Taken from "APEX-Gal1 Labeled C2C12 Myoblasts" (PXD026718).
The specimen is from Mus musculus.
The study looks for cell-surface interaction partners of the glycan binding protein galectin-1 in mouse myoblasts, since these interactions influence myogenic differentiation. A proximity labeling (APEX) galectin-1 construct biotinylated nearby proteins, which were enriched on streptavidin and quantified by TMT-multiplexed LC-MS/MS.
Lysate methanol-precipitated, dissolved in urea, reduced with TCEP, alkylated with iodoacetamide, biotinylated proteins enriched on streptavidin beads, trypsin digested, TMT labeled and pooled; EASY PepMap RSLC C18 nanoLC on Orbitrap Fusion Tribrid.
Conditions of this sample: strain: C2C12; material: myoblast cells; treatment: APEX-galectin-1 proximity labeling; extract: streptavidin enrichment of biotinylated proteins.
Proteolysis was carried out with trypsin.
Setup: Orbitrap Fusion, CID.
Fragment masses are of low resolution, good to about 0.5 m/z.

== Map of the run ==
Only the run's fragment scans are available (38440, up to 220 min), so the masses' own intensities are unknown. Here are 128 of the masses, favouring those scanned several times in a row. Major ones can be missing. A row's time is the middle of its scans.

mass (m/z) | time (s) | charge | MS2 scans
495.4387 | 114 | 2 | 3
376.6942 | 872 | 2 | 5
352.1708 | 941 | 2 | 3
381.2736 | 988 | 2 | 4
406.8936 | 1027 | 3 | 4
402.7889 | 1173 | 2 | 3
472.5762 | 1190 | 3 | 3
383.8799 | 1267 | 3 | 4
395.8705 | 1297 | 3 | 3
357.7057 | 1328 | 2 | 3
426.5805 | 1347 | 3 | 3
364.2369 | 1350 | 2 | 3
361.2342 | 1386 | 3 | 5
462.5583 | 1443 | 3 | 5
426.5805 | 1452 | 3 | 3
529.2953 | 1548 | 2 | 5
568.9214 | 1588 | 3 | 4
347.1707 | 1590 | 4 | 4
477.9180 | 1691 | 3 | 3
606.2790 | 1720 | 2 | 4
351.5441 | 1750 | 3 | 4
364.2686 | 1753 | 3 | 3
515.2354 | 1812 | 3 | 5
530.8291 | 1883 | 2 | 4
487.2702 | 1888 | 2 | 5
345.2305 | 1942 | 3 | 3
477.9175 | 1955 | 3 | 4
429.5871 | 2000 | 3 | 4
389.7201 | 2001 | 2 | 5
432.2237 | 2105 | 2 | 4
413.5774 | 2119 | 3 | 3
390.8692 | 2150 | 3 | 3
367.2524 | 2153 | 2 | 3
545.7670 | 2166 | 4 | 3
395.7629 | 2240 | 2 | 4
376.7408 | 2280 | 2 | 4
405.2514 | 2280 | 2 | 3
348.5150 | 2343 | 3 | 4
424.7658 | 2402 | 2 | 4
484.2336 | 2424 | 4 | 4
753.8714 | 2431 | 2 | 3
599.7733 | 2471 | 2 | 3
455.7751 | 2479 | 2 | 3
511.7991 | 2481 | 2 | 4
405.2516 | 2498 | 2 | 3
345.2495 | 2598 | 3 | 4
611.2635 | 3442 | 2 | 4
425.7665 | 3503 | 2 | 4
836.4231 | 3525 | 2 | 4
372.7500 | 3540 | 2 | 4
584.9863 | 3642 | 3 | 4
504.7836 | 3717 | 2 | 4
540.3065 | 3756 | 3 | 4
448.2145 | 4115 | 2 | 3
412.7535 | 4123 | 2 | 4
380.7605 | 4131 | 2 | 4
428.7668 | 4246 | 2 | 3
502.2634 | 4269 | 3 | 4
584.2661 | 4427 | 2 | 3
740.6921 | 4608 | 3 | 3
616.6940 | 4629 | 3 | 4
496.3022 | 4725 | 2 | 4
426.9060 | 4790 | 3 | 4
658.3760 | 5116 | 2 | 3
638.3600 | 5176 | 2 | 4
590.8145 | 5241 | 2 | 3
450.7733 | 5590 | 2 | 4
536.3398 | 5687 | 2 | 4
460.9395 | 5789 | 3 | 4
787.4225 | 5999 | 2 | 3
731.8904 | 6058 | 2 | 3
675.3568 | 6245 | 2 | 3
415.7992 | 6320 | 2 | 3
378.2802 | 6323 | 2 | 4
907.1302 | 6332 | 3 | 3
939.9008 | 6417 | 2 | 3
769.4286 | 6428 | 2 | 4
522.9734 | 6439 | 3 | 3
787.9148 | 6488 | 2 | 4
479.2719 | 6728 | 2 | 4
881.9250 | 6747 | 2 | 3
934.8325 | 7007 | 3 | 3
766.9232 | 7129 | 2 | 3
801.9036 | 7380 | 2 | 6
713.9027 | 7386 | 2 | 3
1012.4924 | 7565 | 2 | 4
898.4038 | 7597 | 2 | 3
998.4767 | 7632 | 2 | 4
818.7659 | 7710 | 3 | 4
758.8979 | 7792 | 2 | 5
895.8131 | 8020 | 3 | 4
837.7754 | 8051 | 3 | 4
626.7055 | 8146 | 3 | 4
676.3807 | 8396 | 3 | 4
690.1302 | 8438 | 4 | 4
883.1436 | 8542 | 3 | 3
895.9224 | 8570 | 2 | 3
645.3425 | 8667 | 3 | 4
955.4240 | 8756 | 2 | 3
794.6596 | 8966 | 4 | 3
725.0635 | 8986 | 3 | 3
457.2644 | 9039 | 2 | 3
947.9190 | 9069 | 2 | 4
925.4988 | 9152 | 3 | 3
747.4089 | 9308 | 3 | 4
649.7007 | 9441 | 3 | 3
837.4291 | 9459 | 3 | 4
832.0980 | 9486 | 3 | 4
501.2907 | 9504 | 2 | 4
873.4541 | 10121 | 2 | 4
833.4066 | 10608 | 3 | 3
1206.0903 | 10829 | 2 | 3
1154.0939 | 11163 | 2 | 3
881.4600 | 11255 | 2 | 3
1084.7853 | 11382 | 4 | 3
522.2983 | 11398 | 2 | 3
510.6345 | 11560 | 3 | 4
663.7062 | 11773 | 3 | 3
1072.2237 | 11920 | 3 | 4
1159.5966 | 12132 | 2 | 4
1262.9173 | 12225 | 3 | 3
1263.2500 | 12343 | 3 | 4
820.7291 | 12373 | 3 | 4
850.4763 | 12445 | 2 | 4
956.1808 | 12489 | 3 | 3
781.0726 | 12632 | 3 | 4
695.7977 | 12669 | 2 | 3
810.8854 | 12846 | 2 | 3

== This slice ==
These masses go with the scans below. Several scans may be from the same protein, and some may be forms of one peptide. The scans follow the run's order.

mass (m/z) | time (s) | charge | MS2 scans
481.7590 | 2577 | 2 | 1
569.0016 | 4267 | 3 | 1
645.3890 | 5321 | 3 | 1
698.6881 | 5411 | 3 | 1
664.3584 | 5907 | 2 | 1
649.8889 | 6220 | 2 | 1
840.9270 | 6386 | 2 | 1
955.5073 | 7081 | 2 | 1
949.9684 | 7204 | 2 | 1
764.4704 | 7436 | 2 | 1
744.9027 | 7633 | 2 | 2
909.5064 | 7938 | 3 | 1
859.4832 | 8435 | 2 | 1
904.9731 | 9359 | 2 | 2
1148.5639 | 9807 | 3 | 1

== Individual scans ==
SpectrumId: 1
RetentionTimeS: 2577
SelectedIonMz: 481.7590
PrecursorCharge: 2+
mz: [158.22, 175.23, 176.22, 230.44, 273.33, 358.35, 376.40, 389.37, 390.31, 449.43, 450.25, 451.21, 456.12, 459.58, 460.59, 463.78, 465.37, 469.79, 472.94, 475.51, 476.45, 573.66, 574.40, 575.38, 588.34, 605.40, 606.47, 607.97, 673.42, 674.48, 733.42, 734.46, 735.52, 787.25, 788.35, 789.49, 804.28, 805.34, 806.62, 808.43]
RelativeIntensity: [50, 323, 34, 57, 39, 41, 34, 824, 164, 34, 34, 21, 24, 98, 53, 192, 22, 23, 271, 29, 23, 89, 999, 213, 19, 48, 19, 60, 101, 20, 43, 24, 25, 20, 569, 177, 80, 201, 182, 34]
Peaks accounted for:
- 175.23: y1 +R
- 389.37: y3 +VD
- 605.40: y5 +TD
- 358.35: b2 +(+229.16)-GA
- 574.40: b4 +TD
- 673.42: b5 +V
- 788.35: b6 +D
- 158.22: y1-NH3
- 588.34: y5-NH3
- 472.94: precursor-H2O 2+
- 390.31: y3 13C
- 575.38: b4 13C
- 606.47: y5 13C
- 674.48: b5 13C
- 789.49: b6 13C
Proposed peptide: (+229.16)-GATDVDR (95%)
Source protein: Integrin alpha-V (Itgav, P43406)

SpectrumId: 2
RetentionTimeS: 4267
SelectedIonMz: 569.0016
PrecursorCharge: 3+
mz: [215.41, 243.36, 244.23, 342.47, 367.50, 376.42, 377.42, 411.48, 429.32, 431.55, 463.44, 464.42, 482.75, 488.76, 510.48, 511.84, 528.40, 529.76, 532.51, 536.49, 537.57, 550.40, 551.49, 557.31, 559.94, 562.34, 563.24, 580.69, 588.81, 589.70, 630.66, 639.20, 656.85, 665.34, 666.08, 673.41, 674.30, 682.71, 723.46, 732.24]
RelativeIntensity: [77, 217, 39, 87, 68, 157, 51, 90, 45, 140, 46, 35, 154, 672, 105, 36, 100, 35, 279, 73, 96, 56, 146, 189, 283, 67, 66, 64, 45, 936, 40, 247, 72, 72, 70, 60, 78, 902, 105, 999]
Peaks accounted for:
- 376.42: y1 +K(+229.16)
- 367.50: y2 2+ +K(+229.16)
- 431.55: y3 2+ +Q
- 532.51: y5 2+ +SD
- 589.70: y6 2+ +N
- 639.20: y7 2+ +V
- 682.71: y8 2+ +S
- 732.24: y9 2+ +V
- 488.76: y9 3+
- 243.36: b2 +LE
- 342.47: b3 +V
- 429.32: b4 +S
- 528.40: b5 +V
- 411.48: b4-H2O
- 510.48: b5-H2O
- 377.42: y1 13C
Proposed peptide: LEVSVNSDQK(+229.16)K(+229.16) (99%)
Source protein: Integrin alpha-V (Itgav, P43406)

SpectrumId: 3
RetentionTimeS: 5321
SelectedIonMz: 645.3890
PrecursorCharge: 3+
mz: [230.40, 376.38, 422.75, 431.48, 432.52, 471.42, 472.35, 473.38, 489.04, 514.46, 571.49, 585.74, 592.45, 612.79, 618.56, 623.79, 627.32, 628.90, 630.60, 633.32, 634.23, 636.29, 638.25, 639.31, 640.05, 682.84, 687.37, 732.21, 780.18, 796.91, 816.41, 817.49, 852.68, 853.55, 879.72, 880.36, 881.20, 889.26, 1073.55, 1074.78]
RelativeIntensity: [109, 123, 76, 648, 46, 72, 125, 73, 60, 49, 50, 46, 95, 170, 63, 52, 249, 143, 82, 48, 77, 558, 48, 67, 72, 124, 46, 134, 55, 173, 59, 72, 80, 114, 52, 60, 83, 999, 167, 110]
Compared with scan 2, this peptide measures about 229.16 Da heavier. The peaks in common include that scan's y1, y3 2+, y8 2+ and y9 2+. Shifted by that mass: scan 2's b2 to 472.35, b3 to 571.49.
Peaks accounted for:
- 376.38: y1 +K(+229.16)
- 431.48: y3 2+ +QK(+229.16)
- 489.04: y4 2+ +D
- 682.84: y8 2+
- 732.21: y9 2+ +V
- 796.91: y10 2+ +E
- 472.35: b2 +(+229.16)-LE
- 571.49: b3 +V
- 1073.55: b8
- 780.18: b10 2+ +QK(+229.16)
- 853.55: b6-H2O
- 592.45: b9-H2O 2+
Proposed peptide: (+229.16)-LEVSVNSDQK(+229.16)K(+229.16) (99%)
Source protein: Integrin alpha-V (Itgav, P43406)

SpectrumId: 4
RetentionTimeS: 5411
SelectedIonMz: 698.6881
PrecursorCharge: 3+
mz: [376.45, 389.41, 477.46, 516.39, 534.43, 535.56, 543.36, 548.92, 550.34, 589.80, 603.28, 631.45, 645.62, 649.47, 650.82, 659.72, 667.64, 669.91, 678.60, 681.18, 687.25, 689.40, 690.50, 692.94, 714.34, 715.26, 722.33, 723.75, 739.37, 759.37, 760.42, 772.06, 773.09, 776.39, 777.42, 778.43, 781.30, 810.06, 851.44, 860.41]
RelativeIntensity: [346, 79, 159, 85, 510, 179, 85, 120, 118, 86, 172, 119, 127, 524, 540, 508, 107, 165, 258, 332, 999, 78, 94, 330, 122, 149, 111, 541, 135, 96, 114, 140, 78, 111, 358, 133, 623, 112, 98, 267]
Peaks accounted for:
- 376.45: y1 +K(+229.16)
- 477.46: y2 +T
- 534.43: y3 +G
- 649.47: y4 +D
- 777.42: y5 +Q
- 389.41: y5 2+
- 678.60: y10 2+
- 776.39: y12 2+ +PV
- 543.36: b4
- 739.37: b6 +PV
- 659.72: b11 2+
- 723.75: b12 2+ +Q
- 781.30: b13 2+ +D
- 516.39: y3-H2O
- 631.45: y4-H2O
- 760.42: y5-NH3
- 722.33: b6-NH3
- 772.06: b13-H2O 2+
- 692.94: precursor-H2O 3+
- 535.56: y3 13C
Proposed peptide: QEREPVGTC(+57.02)FLQDGTK(+229.16) (90%)
Source protein: Integrin alpha-V (Itgav, P43406)

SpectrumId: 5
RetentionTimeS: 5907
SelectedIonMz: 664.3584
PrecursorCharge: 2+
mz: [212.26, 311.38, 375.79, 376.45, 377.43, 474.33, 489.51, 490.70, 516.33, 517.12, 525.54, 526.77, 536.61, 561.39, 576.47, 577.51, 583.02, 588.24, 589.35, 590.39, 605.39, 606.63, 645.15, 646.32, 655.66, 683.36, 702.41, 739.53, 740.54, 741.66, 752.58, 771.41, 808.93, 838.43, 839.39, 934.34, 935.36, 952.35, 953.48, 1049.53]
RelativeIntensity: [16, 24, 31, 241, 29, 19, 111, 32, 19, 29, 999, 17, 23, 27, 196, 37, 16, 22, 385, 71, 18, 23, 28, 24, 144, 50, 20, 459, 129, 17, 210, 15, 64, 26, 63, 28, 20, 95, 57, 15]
Peaks accounted for:
- 376.45: y1 +K(+229.16)
- 489.51: y2 +I
- 576.47: y3 +S
- 739.53: y4 +Y
- 838.43: y5 +V
- 525.54: y7 2+ +PN
- 589.35: b5
- 752.58: b6 +Y
- 839.39: b7 +S
- 561.39: a5
- 952.35: b8 or y6
- 655.66: precursor-H2O 2+
- 377.43: y1 13C
- 490.70: y2 13C
- 577.51: y3 13C
- 590.39: b5 13C
- 740.54: y4 13C
Proposed peptide: YDPNVYSIK(+229.16) (99%)
Source protein: Integrin alpha-V (Itgav, P43406)

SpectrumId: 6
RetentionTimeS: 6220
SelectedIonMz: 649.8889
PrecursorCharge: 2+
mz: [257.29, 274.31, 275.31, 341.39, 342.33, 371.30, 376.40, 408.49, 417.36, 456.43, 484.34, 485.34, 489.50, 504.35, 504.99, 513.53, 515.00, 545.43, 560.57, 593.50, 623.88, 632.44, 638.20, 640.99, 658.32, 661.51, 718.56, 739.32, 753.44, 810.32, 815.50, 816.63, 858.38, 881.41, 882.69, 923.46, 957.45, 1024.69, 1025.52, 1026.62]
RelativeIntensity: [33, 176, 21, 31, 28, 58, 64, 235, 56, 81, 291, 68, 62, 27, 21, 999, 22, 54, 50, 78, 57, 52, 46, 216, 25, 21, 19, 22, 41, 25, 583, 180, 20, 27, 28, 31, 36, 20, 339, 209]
Peaks accounted for:
- 376.40: y1 +K(+229.16)
- 489.50: y2 +L
- 560.57: y3 +A
- 661.51: y4 +T
- 718.56: y5 +G
- 815.50: y6 +P
- 408.49: y6 2+
- 1025.52: y8 +PL
- 513.53: y8 2+
- 593.50: y9 2+ +C(+57.02)
- 274.31: b2 +IC(+57.02)
- 371.30: b3 +P
- 484.34: b4 +L
- 739.32: b7 +PGT
- 923.46: b9 +AL
- 456.43: a4
- 640.99: precursor-H2O 2+
- 485.34: b4 13C
- 816.63: y6 13C
- 1026.62: y8 13C
Proposed peptide: IC(+57.02)PLPGTALK(+229.16) (99%)
Source protein: Integrin alpha-V (Itgav, P43406)

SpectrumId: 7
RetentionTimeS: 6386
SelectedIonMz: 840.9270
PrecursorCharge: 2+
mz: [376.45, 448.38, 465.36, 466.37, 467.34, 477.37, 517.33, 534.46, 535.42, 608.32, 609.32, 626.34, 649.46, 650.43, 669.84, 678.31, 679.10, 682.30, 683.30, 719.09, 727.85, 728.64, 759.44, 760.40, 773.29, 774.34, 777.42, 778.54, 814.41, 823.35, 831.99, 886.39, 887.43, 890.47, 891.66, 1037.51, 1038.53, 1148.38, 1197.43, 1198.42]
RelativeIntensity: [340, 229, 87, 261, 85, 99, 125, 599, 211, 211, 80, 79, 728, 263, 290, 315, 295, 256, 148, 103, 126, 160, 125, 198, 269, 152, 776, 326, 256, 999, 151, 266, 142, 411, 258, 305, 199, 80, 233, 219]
Compared with scan 4, the neutral mass is about 413.20 Da lighter. Recurring here: scan 4's y1, y2, y3, y4, y5 and y10 2+.
Peaks accounted for:
- 376.45: y1 +K(+229.16)
- 477.37: y2 +T
- 534.46: y3 +G
- 649.46: y4 +D
- 777.42: y5 +Q
- 890.47: y6 +L
- 1037.51: y7 +F
- 1197.43: y8 +C(+57.02)
- 678.31: y10 2+ +GT
- 727.85: y11 2+ +V
- 517.33: y3-NH3
- 759.44: y5-H2O
- 760.40: y5-NH3
- 466.37: b5-H2O
- 626.34: b6-H2O
- 773.29: b7-H2O
- 886.39: b8-H2O
- 831.99: precursor-H2O 2+
- 467.34: b5-H2O 13C
- 535.42: y3 13C
- 650.43: y4 13C
- 774.34: b7-H2O 13C
- 778.54: y5 13C
- 887.43: b8-H2O 13C
- 891.66: y6 13C
- 1038.53: y7 13C
- 1198.42: y8 13C
Proposed peptide: EPVGTC(+57.02)FLQDGTK(+229.16) (99%)
Source protein: Integrin alpha-V (Itgav, P43406)

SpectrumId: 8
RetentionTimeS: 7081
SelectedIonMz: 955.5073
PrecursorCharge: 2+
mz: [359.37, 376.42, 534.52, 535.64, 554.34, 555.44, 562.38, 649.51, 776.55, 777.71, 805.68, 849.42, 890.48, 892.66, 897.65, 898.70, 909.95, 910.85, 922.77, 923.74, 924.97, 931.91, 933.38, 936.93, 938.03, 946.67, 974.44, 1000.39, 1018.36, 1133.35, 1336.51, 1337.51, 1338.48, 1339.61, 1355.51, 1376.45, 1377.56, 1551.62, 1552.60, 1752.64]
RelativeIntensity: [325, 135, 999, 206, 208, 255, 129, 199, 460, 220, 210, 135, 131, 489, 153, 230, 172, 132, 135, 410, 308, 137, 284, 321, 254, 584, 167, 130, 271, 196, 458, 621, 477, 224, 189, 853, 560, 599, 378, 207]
Against scan 7, this peptide measures about 229.16 Da heavier. Recurring here: scan 7's y1, y3, y4 and y6.
Peaks accounted for:
- 376.42: y1 +K(+229.16)
- 534.52: y3 +GT
- 649.51: y4 +D
- 890.48: y6 +LQ
- 1355.51: y10
- 1551.62: y12 +PV
- 776.55: y12 2+
- 359.37: b1 +(+229.16)-E
- 555.44: b3 +PV
- 946.67: precursor-H2O 2+
- 535.64: y3 13C
- 1552.60: y12 13C
Proposed peptide: (+229.16)-EPVGTC(+57.02)FLQDGTK(+229.16) (99%)
Source protein: Integrin alpha-V (Itgav, P43406)

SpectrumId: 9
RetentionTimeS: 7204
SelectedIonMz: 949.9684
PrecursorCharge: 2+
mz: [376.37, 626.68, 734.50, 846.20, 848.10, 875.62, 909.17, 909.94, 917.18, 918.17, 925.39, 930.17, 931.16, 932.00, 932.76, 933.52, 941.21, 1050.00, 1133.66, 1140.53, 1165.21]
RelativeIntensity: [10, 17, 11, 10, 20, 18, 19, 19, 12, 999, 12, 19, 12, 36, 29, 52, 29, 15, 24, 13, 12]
Peaks accounted for:
- 734.50: y6
- 941.21: precursor-H2O 2+
Proposed peptide: (+229.16)-GGQM(+15.99)QC(+57.02)EELVAYLR (60%); none of these (40%)
Source protein: Integrin alpha-V (Itgav, P43406), if the peptide is right

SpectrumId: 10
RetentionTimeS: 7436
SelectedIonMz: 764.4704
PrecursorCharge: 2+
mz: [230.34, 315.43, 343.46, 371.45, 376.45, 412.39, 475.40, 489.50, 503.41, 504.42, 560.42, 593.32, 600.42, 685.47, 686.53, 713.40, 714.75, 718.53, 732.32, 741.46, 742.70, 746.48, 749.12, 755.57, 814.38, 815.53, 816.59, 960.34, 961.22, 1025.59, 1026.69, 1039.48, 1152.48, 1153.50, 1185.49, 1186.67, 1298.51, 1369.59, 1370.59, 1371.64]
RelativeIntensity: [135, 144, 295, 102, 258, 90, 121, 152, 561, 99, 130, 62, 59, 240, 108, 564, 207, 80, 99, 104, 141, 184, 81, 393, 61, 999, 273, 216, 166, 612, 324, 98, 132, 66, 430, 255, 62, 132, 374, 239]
Compared with scan 6, this peptide measures about 229.16 Da heavier. The peaks in common include that scan's y1, y2, y3, y5, y6, y8 and y9 2+. Shifted by that mass: that scan's b2 to 503.41, b3 to 600.42, b4 to 713.40, b9 to 1152.48.
Peaks accounted for:
- 376.45: y1 +K(+229.16)
- 489.50: y2 +L
- 560.42: y3 +A
- 718.53: y5 +GT
- 815.53: y6 +P
- 1025.59: y8 +PL
- 1185.49: y9 +C(+57.02)
- 593.32: y9 2+
- 343.46: b1 +(+229.16)-I
- 503.41: b2 +C(+57.02)
- 600.42: b3 +P
- 713.40: b4 +L
- 1039.48: b8
- 1152.48: b9 +L
- 315.43: a1
- 475.40: a2
- 685.47: a4
- 755.57: precursor-H2O 2+
- 504.42: b2 13C
- 816.59: y6 13C
- 1026.69: y8 13C
- 1153.50: b9 13C
- 1186.67: y9 13C
Proposed peptide: (+229.16)-IC(+57.02)PLPGTALK(+229.16) (99%)
Source protein: Integrin alpha-V (Itgav, P43406)

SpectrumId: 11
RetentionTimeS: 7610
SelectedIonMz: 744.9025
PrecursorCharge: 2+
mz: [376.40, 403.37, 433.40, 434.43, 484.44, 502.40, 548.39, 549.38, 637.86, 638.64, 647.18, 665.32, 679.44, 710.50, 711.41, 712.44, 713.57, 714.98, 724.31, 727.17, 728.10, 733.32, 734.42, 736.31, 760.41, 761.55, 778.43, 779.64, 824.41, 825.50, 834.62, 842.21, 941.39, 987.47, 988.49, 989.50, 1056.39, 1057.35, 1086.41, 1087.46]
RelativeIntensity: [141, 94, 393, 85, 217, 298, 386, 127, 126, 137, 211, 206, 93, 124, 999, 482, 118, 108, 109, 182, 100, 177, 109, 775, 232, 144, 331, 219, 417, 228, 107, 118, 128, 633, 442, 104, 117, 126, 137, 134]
Peaks accounted for:
- 376.40: y1 +K(+229.16)
- 433.40: y2 +G
- 548.39: y3 +D
- 711.41: y4 +Y
- 824.41: y5 +I
- 987.47: y6 +Y
- 1086.41: y7 +V
- 637.86: y9 2+ +GM
- 403.37: b4
- 502.40: b5 +V
- 665.32: b6 +Y
- 778.43: b7 +I
- 941.39: b8 +Y
- 1056.39: b9 +D
- 760.41: b7-H2O
- 736.31: precursor-H2O 2+
- 434.43: y2 13C
- 549.38: y3 13C
- 712.44: y4 13C
- 761.55: b7-H2O 13C
- 825.50: y5 13C
- 988.49: y6 13C
Proposed peptide: TLGMVYIYDGK(+229.16) (99%)
Source protein: Integrin alpha-V (Itgav, P43406)

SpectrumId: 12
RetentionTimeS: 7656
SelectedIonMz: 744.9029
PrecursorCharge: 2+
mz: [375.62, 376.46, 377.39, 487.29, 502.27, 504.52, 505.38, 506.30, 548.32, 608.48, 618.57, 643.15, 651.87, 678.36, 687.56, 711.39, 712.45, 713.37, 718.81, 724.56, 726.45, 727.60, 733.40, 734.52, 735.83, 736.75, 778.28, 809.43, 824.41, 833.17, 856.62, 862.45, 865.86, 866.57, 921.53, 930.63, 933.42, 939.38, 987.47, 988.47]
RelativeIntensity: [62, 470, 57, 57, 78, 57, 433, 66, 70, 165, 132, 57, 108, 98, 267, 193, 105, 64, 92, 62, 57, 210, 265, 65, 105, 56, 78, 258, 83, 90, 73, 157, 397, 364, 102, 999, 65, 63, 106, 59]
The same precursor as scan 11. Shared peaks include that scan's b5, b7, y3, y4, y5 and y6.
Peaks accounted for:
- 548.32: y3 +DGK(+229.16)
- 711.39: y4 +Y
- 824.41: y5 +I
- 987.47: y6 +Y
- 502.27: b5
- 778.28: b7 +YI
- 735.83: precursor-H2O 2+
- 712.45: y4 13C
- 988.47: y6 13C
Proposed peptide: TLGMVYIYDGK(+229.16) (55%); none of these (45%)
Source protein: Integrin alpha-V (Itgav, P43406), if the peptide is right

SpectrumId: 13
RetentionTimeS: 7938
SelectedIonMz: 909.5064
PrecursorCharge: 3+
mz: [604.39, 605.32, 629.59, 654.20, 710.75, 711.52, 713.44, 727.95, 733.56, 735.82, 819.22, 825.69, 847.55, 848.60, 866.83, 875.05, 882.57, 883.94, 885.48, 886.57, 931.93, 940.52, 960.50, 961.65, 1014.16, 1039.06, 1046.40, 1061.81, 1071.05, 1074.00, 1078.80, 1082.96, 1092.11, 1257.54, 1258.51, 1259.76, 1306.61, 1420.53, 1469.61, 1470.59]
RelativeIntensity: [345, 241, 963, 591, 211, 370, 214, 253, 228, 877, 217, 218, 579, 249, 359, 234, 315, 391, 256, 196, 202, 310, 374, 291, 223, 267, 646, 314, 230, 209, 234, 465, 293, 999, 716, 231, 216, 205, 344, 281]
Peaks accounted for:
- 733.56: y4
- 847.55: y5 +N
- 960.50: y6 +L
- 1257.54: y9 +PSI
- 629.59: y9 2+
- 1420.53: y10 +Y
- 1078.80: b11
- 604.39: b12 2+ +E
- 1306.61: b13 +V
- 654.20: b13 2+
- 1469.61: b14 +Y
- 735.82: b14 2+
- 883.94: b17 2+ +PSI
- 940.52: b18 2+ +L
- 1061.81: b20 2+ +NQ
- 875.05: b17-H2O 2+
- 848.60: y5 13C
- 961.65: y6 13C
- 1258.51: y9 13C
- 1470.59: b14 13C
Proposed peptide: ARPVVTVNAGLEVYPSILNQDNK(+229.16) (90%)
Source protein: Integrin alpha-V (Itgav, P43406)

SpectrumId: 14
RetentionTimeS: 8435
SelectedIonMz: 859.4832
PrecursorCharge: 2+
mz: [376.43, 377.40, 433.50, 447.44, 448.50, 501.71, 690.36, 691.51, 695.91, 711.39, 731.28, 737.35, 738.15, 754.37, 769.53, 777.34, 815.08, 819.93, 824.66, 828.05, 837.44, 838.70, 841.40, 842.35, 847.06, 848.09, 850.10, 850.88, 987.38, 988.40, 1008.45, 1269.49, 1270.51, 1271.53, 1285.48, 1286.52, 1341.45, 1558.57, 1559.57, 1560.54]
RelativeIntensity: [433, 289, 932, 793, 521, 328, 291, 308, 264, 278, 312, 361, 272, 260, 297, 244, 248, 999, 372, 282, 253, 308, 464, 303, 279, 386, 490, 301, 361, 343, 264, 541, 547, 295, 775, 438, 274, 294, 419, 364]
Relative to scan 11, this peptide measures about 229.16 Da heavier. Recurring here: scan 11's y1, y2, y4, y5 and y6.
Peaks accounted for:
- 376.43: y1 +K(+229.16)
- 433.50: y2 +G
- 711.39: y4 +YD
- 824.66: y5 +I
- 987.38: y6 +Y
- 501.71: b3 +(+229.16)-TLG
- 850.10: precursor-H2O 2+
Proposed peptide: (+229.16)-TLGMVYIYDGK(+229.16) (99%)
Source protein: Integrin alpha-V (Itgav, P43406)

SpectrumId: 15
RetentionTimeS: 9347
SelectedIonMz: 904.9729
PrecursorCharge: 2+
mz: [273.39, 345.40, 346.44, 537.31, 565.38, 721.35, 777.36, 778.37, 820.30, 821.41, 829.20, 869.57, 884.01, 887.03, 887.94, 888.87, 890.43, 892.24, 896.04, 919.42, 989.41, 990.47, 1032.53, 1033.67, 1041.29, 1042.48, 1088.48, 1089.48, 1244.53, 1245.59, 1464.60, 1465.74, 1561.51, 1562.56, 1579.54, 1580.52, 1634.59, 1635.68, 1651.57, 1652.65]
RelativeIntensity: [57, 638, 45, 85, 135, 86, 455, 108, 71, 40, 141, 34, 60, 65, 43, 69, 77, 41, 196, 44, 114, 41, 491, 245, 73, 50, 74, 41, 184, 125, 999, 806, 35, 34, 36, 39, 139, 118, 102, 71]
Peaks accounted for:
- 721.35: y7
- 820.30: y8 +V
- 919.42: y9 +V
- 1032.53: y10 +L
- 1244.53: y12 +PD
- 1464.60: y14 +GY
- 345.40: b1 +(+229.16)-N(+0.98)
- 777.36: b5
- 890.43: b6 +L
- 989.41: b7 +V
- 1088.48: b8 +V
- 1634.59: b14
- 537.31: a3
- 565.38: b3 or y11-H2O 2+
- 896.04: precursor-H2O 2+
- 778.37: b5 13C
- 821.41: y8 13C
- 990.47: b7 13C
- 1033.67: y10 13C
- 1089.48: b8 13C
- 1245.59: y12 13C
- 1465.74: y14 13C
- 1635.68: b14 13C
Proposed peptide: (+229.16)-N(+0.98)GYPDLVVGAFGVDR (98%)
Source protein: Integrin alpha-V (Itgav, P43406)

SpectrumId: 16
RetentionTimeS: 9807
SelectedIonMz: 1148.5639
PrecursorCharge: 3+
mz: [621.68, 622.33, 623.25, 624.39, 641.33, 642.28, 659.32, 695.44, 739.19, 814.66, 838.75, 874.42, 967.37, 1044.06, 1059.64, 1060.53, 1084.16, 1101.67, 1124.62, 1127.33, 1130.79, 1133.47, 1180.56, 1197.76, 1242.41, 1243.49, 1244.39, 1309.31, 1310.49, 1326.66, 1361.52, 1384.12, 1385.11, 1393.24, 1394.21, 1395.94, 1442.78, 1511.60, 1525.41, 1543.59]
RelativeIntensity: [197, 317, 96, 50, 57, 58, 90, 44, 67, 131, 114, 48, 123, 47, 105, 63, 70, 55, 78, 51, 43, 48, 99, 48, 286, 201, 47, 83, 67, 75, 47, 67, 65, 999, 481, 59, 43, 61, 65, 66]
Peaks accounted for:
- 814.66: y5
- 621.68: y9 2+
- 695.44: y10 2+ +M(+15.99)
- 838.75: y13 2+ +AQS
- 967.37: y15 2+ +WA
- 1059.64: y17 2+ +GQ
- 1393.24: y23 2+
- 1442.78: y24 2+ +V
- 659.32: b7
- 1197.76: b12
- 1326.66: b13 +E
- 1511.60: b15 +GQ
- 1101.67: b21 2+
- 1384.12: y23-H2O 2+
- 641.33: b7-H2O
- 642.28: b7-NH3
- 1180.56: y19 2+ or b12-NH3
- 1242.41: b24 2+ or y9
Proposed peptide: STGLNSVPSQILEGQWAAQSM(+15.99)PPSFGYSMK(+229.16) (90%)
Source protein: Integrin alpha-V (Itgav, P43406)

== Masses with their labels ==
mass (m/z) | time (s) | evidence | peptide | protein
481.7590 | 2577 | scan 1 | (+229.16)-GATDVDR | Itgav
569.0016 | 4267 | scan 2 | LEVSVNSDQK(+229.16)K(+229.16) | Itgav
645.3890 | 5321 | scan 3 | (+229.16)-LEVSVNSDQK(+229.16)K(+229.16) | Itgav
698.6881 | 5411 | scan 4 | QEREPVGTC(+57.02)FLQDGTK(+229.16) | Itgav
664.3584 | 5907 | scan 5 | YDPNVYSIK(+229.16) | Itgav
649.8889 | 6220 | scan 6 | IC(+57.02)PLPGTALK(+229.16) | Itgav
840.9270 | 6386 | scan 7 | EPVGTC(+57.02)FLQDGTK(+229.16) | Itgav
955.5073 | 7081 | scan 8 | (+229.16)-EPVGTC(+57.02)FLQDGTK(+229.16) | Itgav
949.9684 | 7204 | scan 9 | (+229.16)-GGQM(+15.99)QC(+57.02)EELVAYLR (uncertain) | Itgav, if the peptide is right
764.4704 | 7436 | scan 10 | (+229.16)-IC(+57.02)PLPGTALK(+229.16) | Itgav
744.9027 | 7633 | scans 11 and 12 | TLGMVYIYDGK(+229.16) | Itgav
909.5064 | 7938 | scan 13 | ARPVVTVNAGLEVYPSILNQDNK(+229.16) | Itgav
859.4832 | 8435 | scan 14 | (+229.16)-TLGMVYIYDGK(+229.16) | Itgav
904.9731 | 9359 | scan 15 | (+229.16)-N(+0.98)GYPDLVVGAFGVDR | Itgav
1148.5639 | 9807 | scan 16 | STGLNSVPSQILEGQWAAQSM(+15.99)PPSFGYSMK(+229.16) | Itgav

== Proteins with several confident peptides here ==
- Scans 1, 2, 3, 4, 5, 6, 7, 8, 10, 11, 13, 14, 15 and 16: 10 peptides of Integrin alpha-V (Itgav, P43406). These scans cover residues 150-165, 225-233, 279-289, 410-461, 467-499 and 636-646 of its 1044 residues. Scans 9 and 12 may belong here too.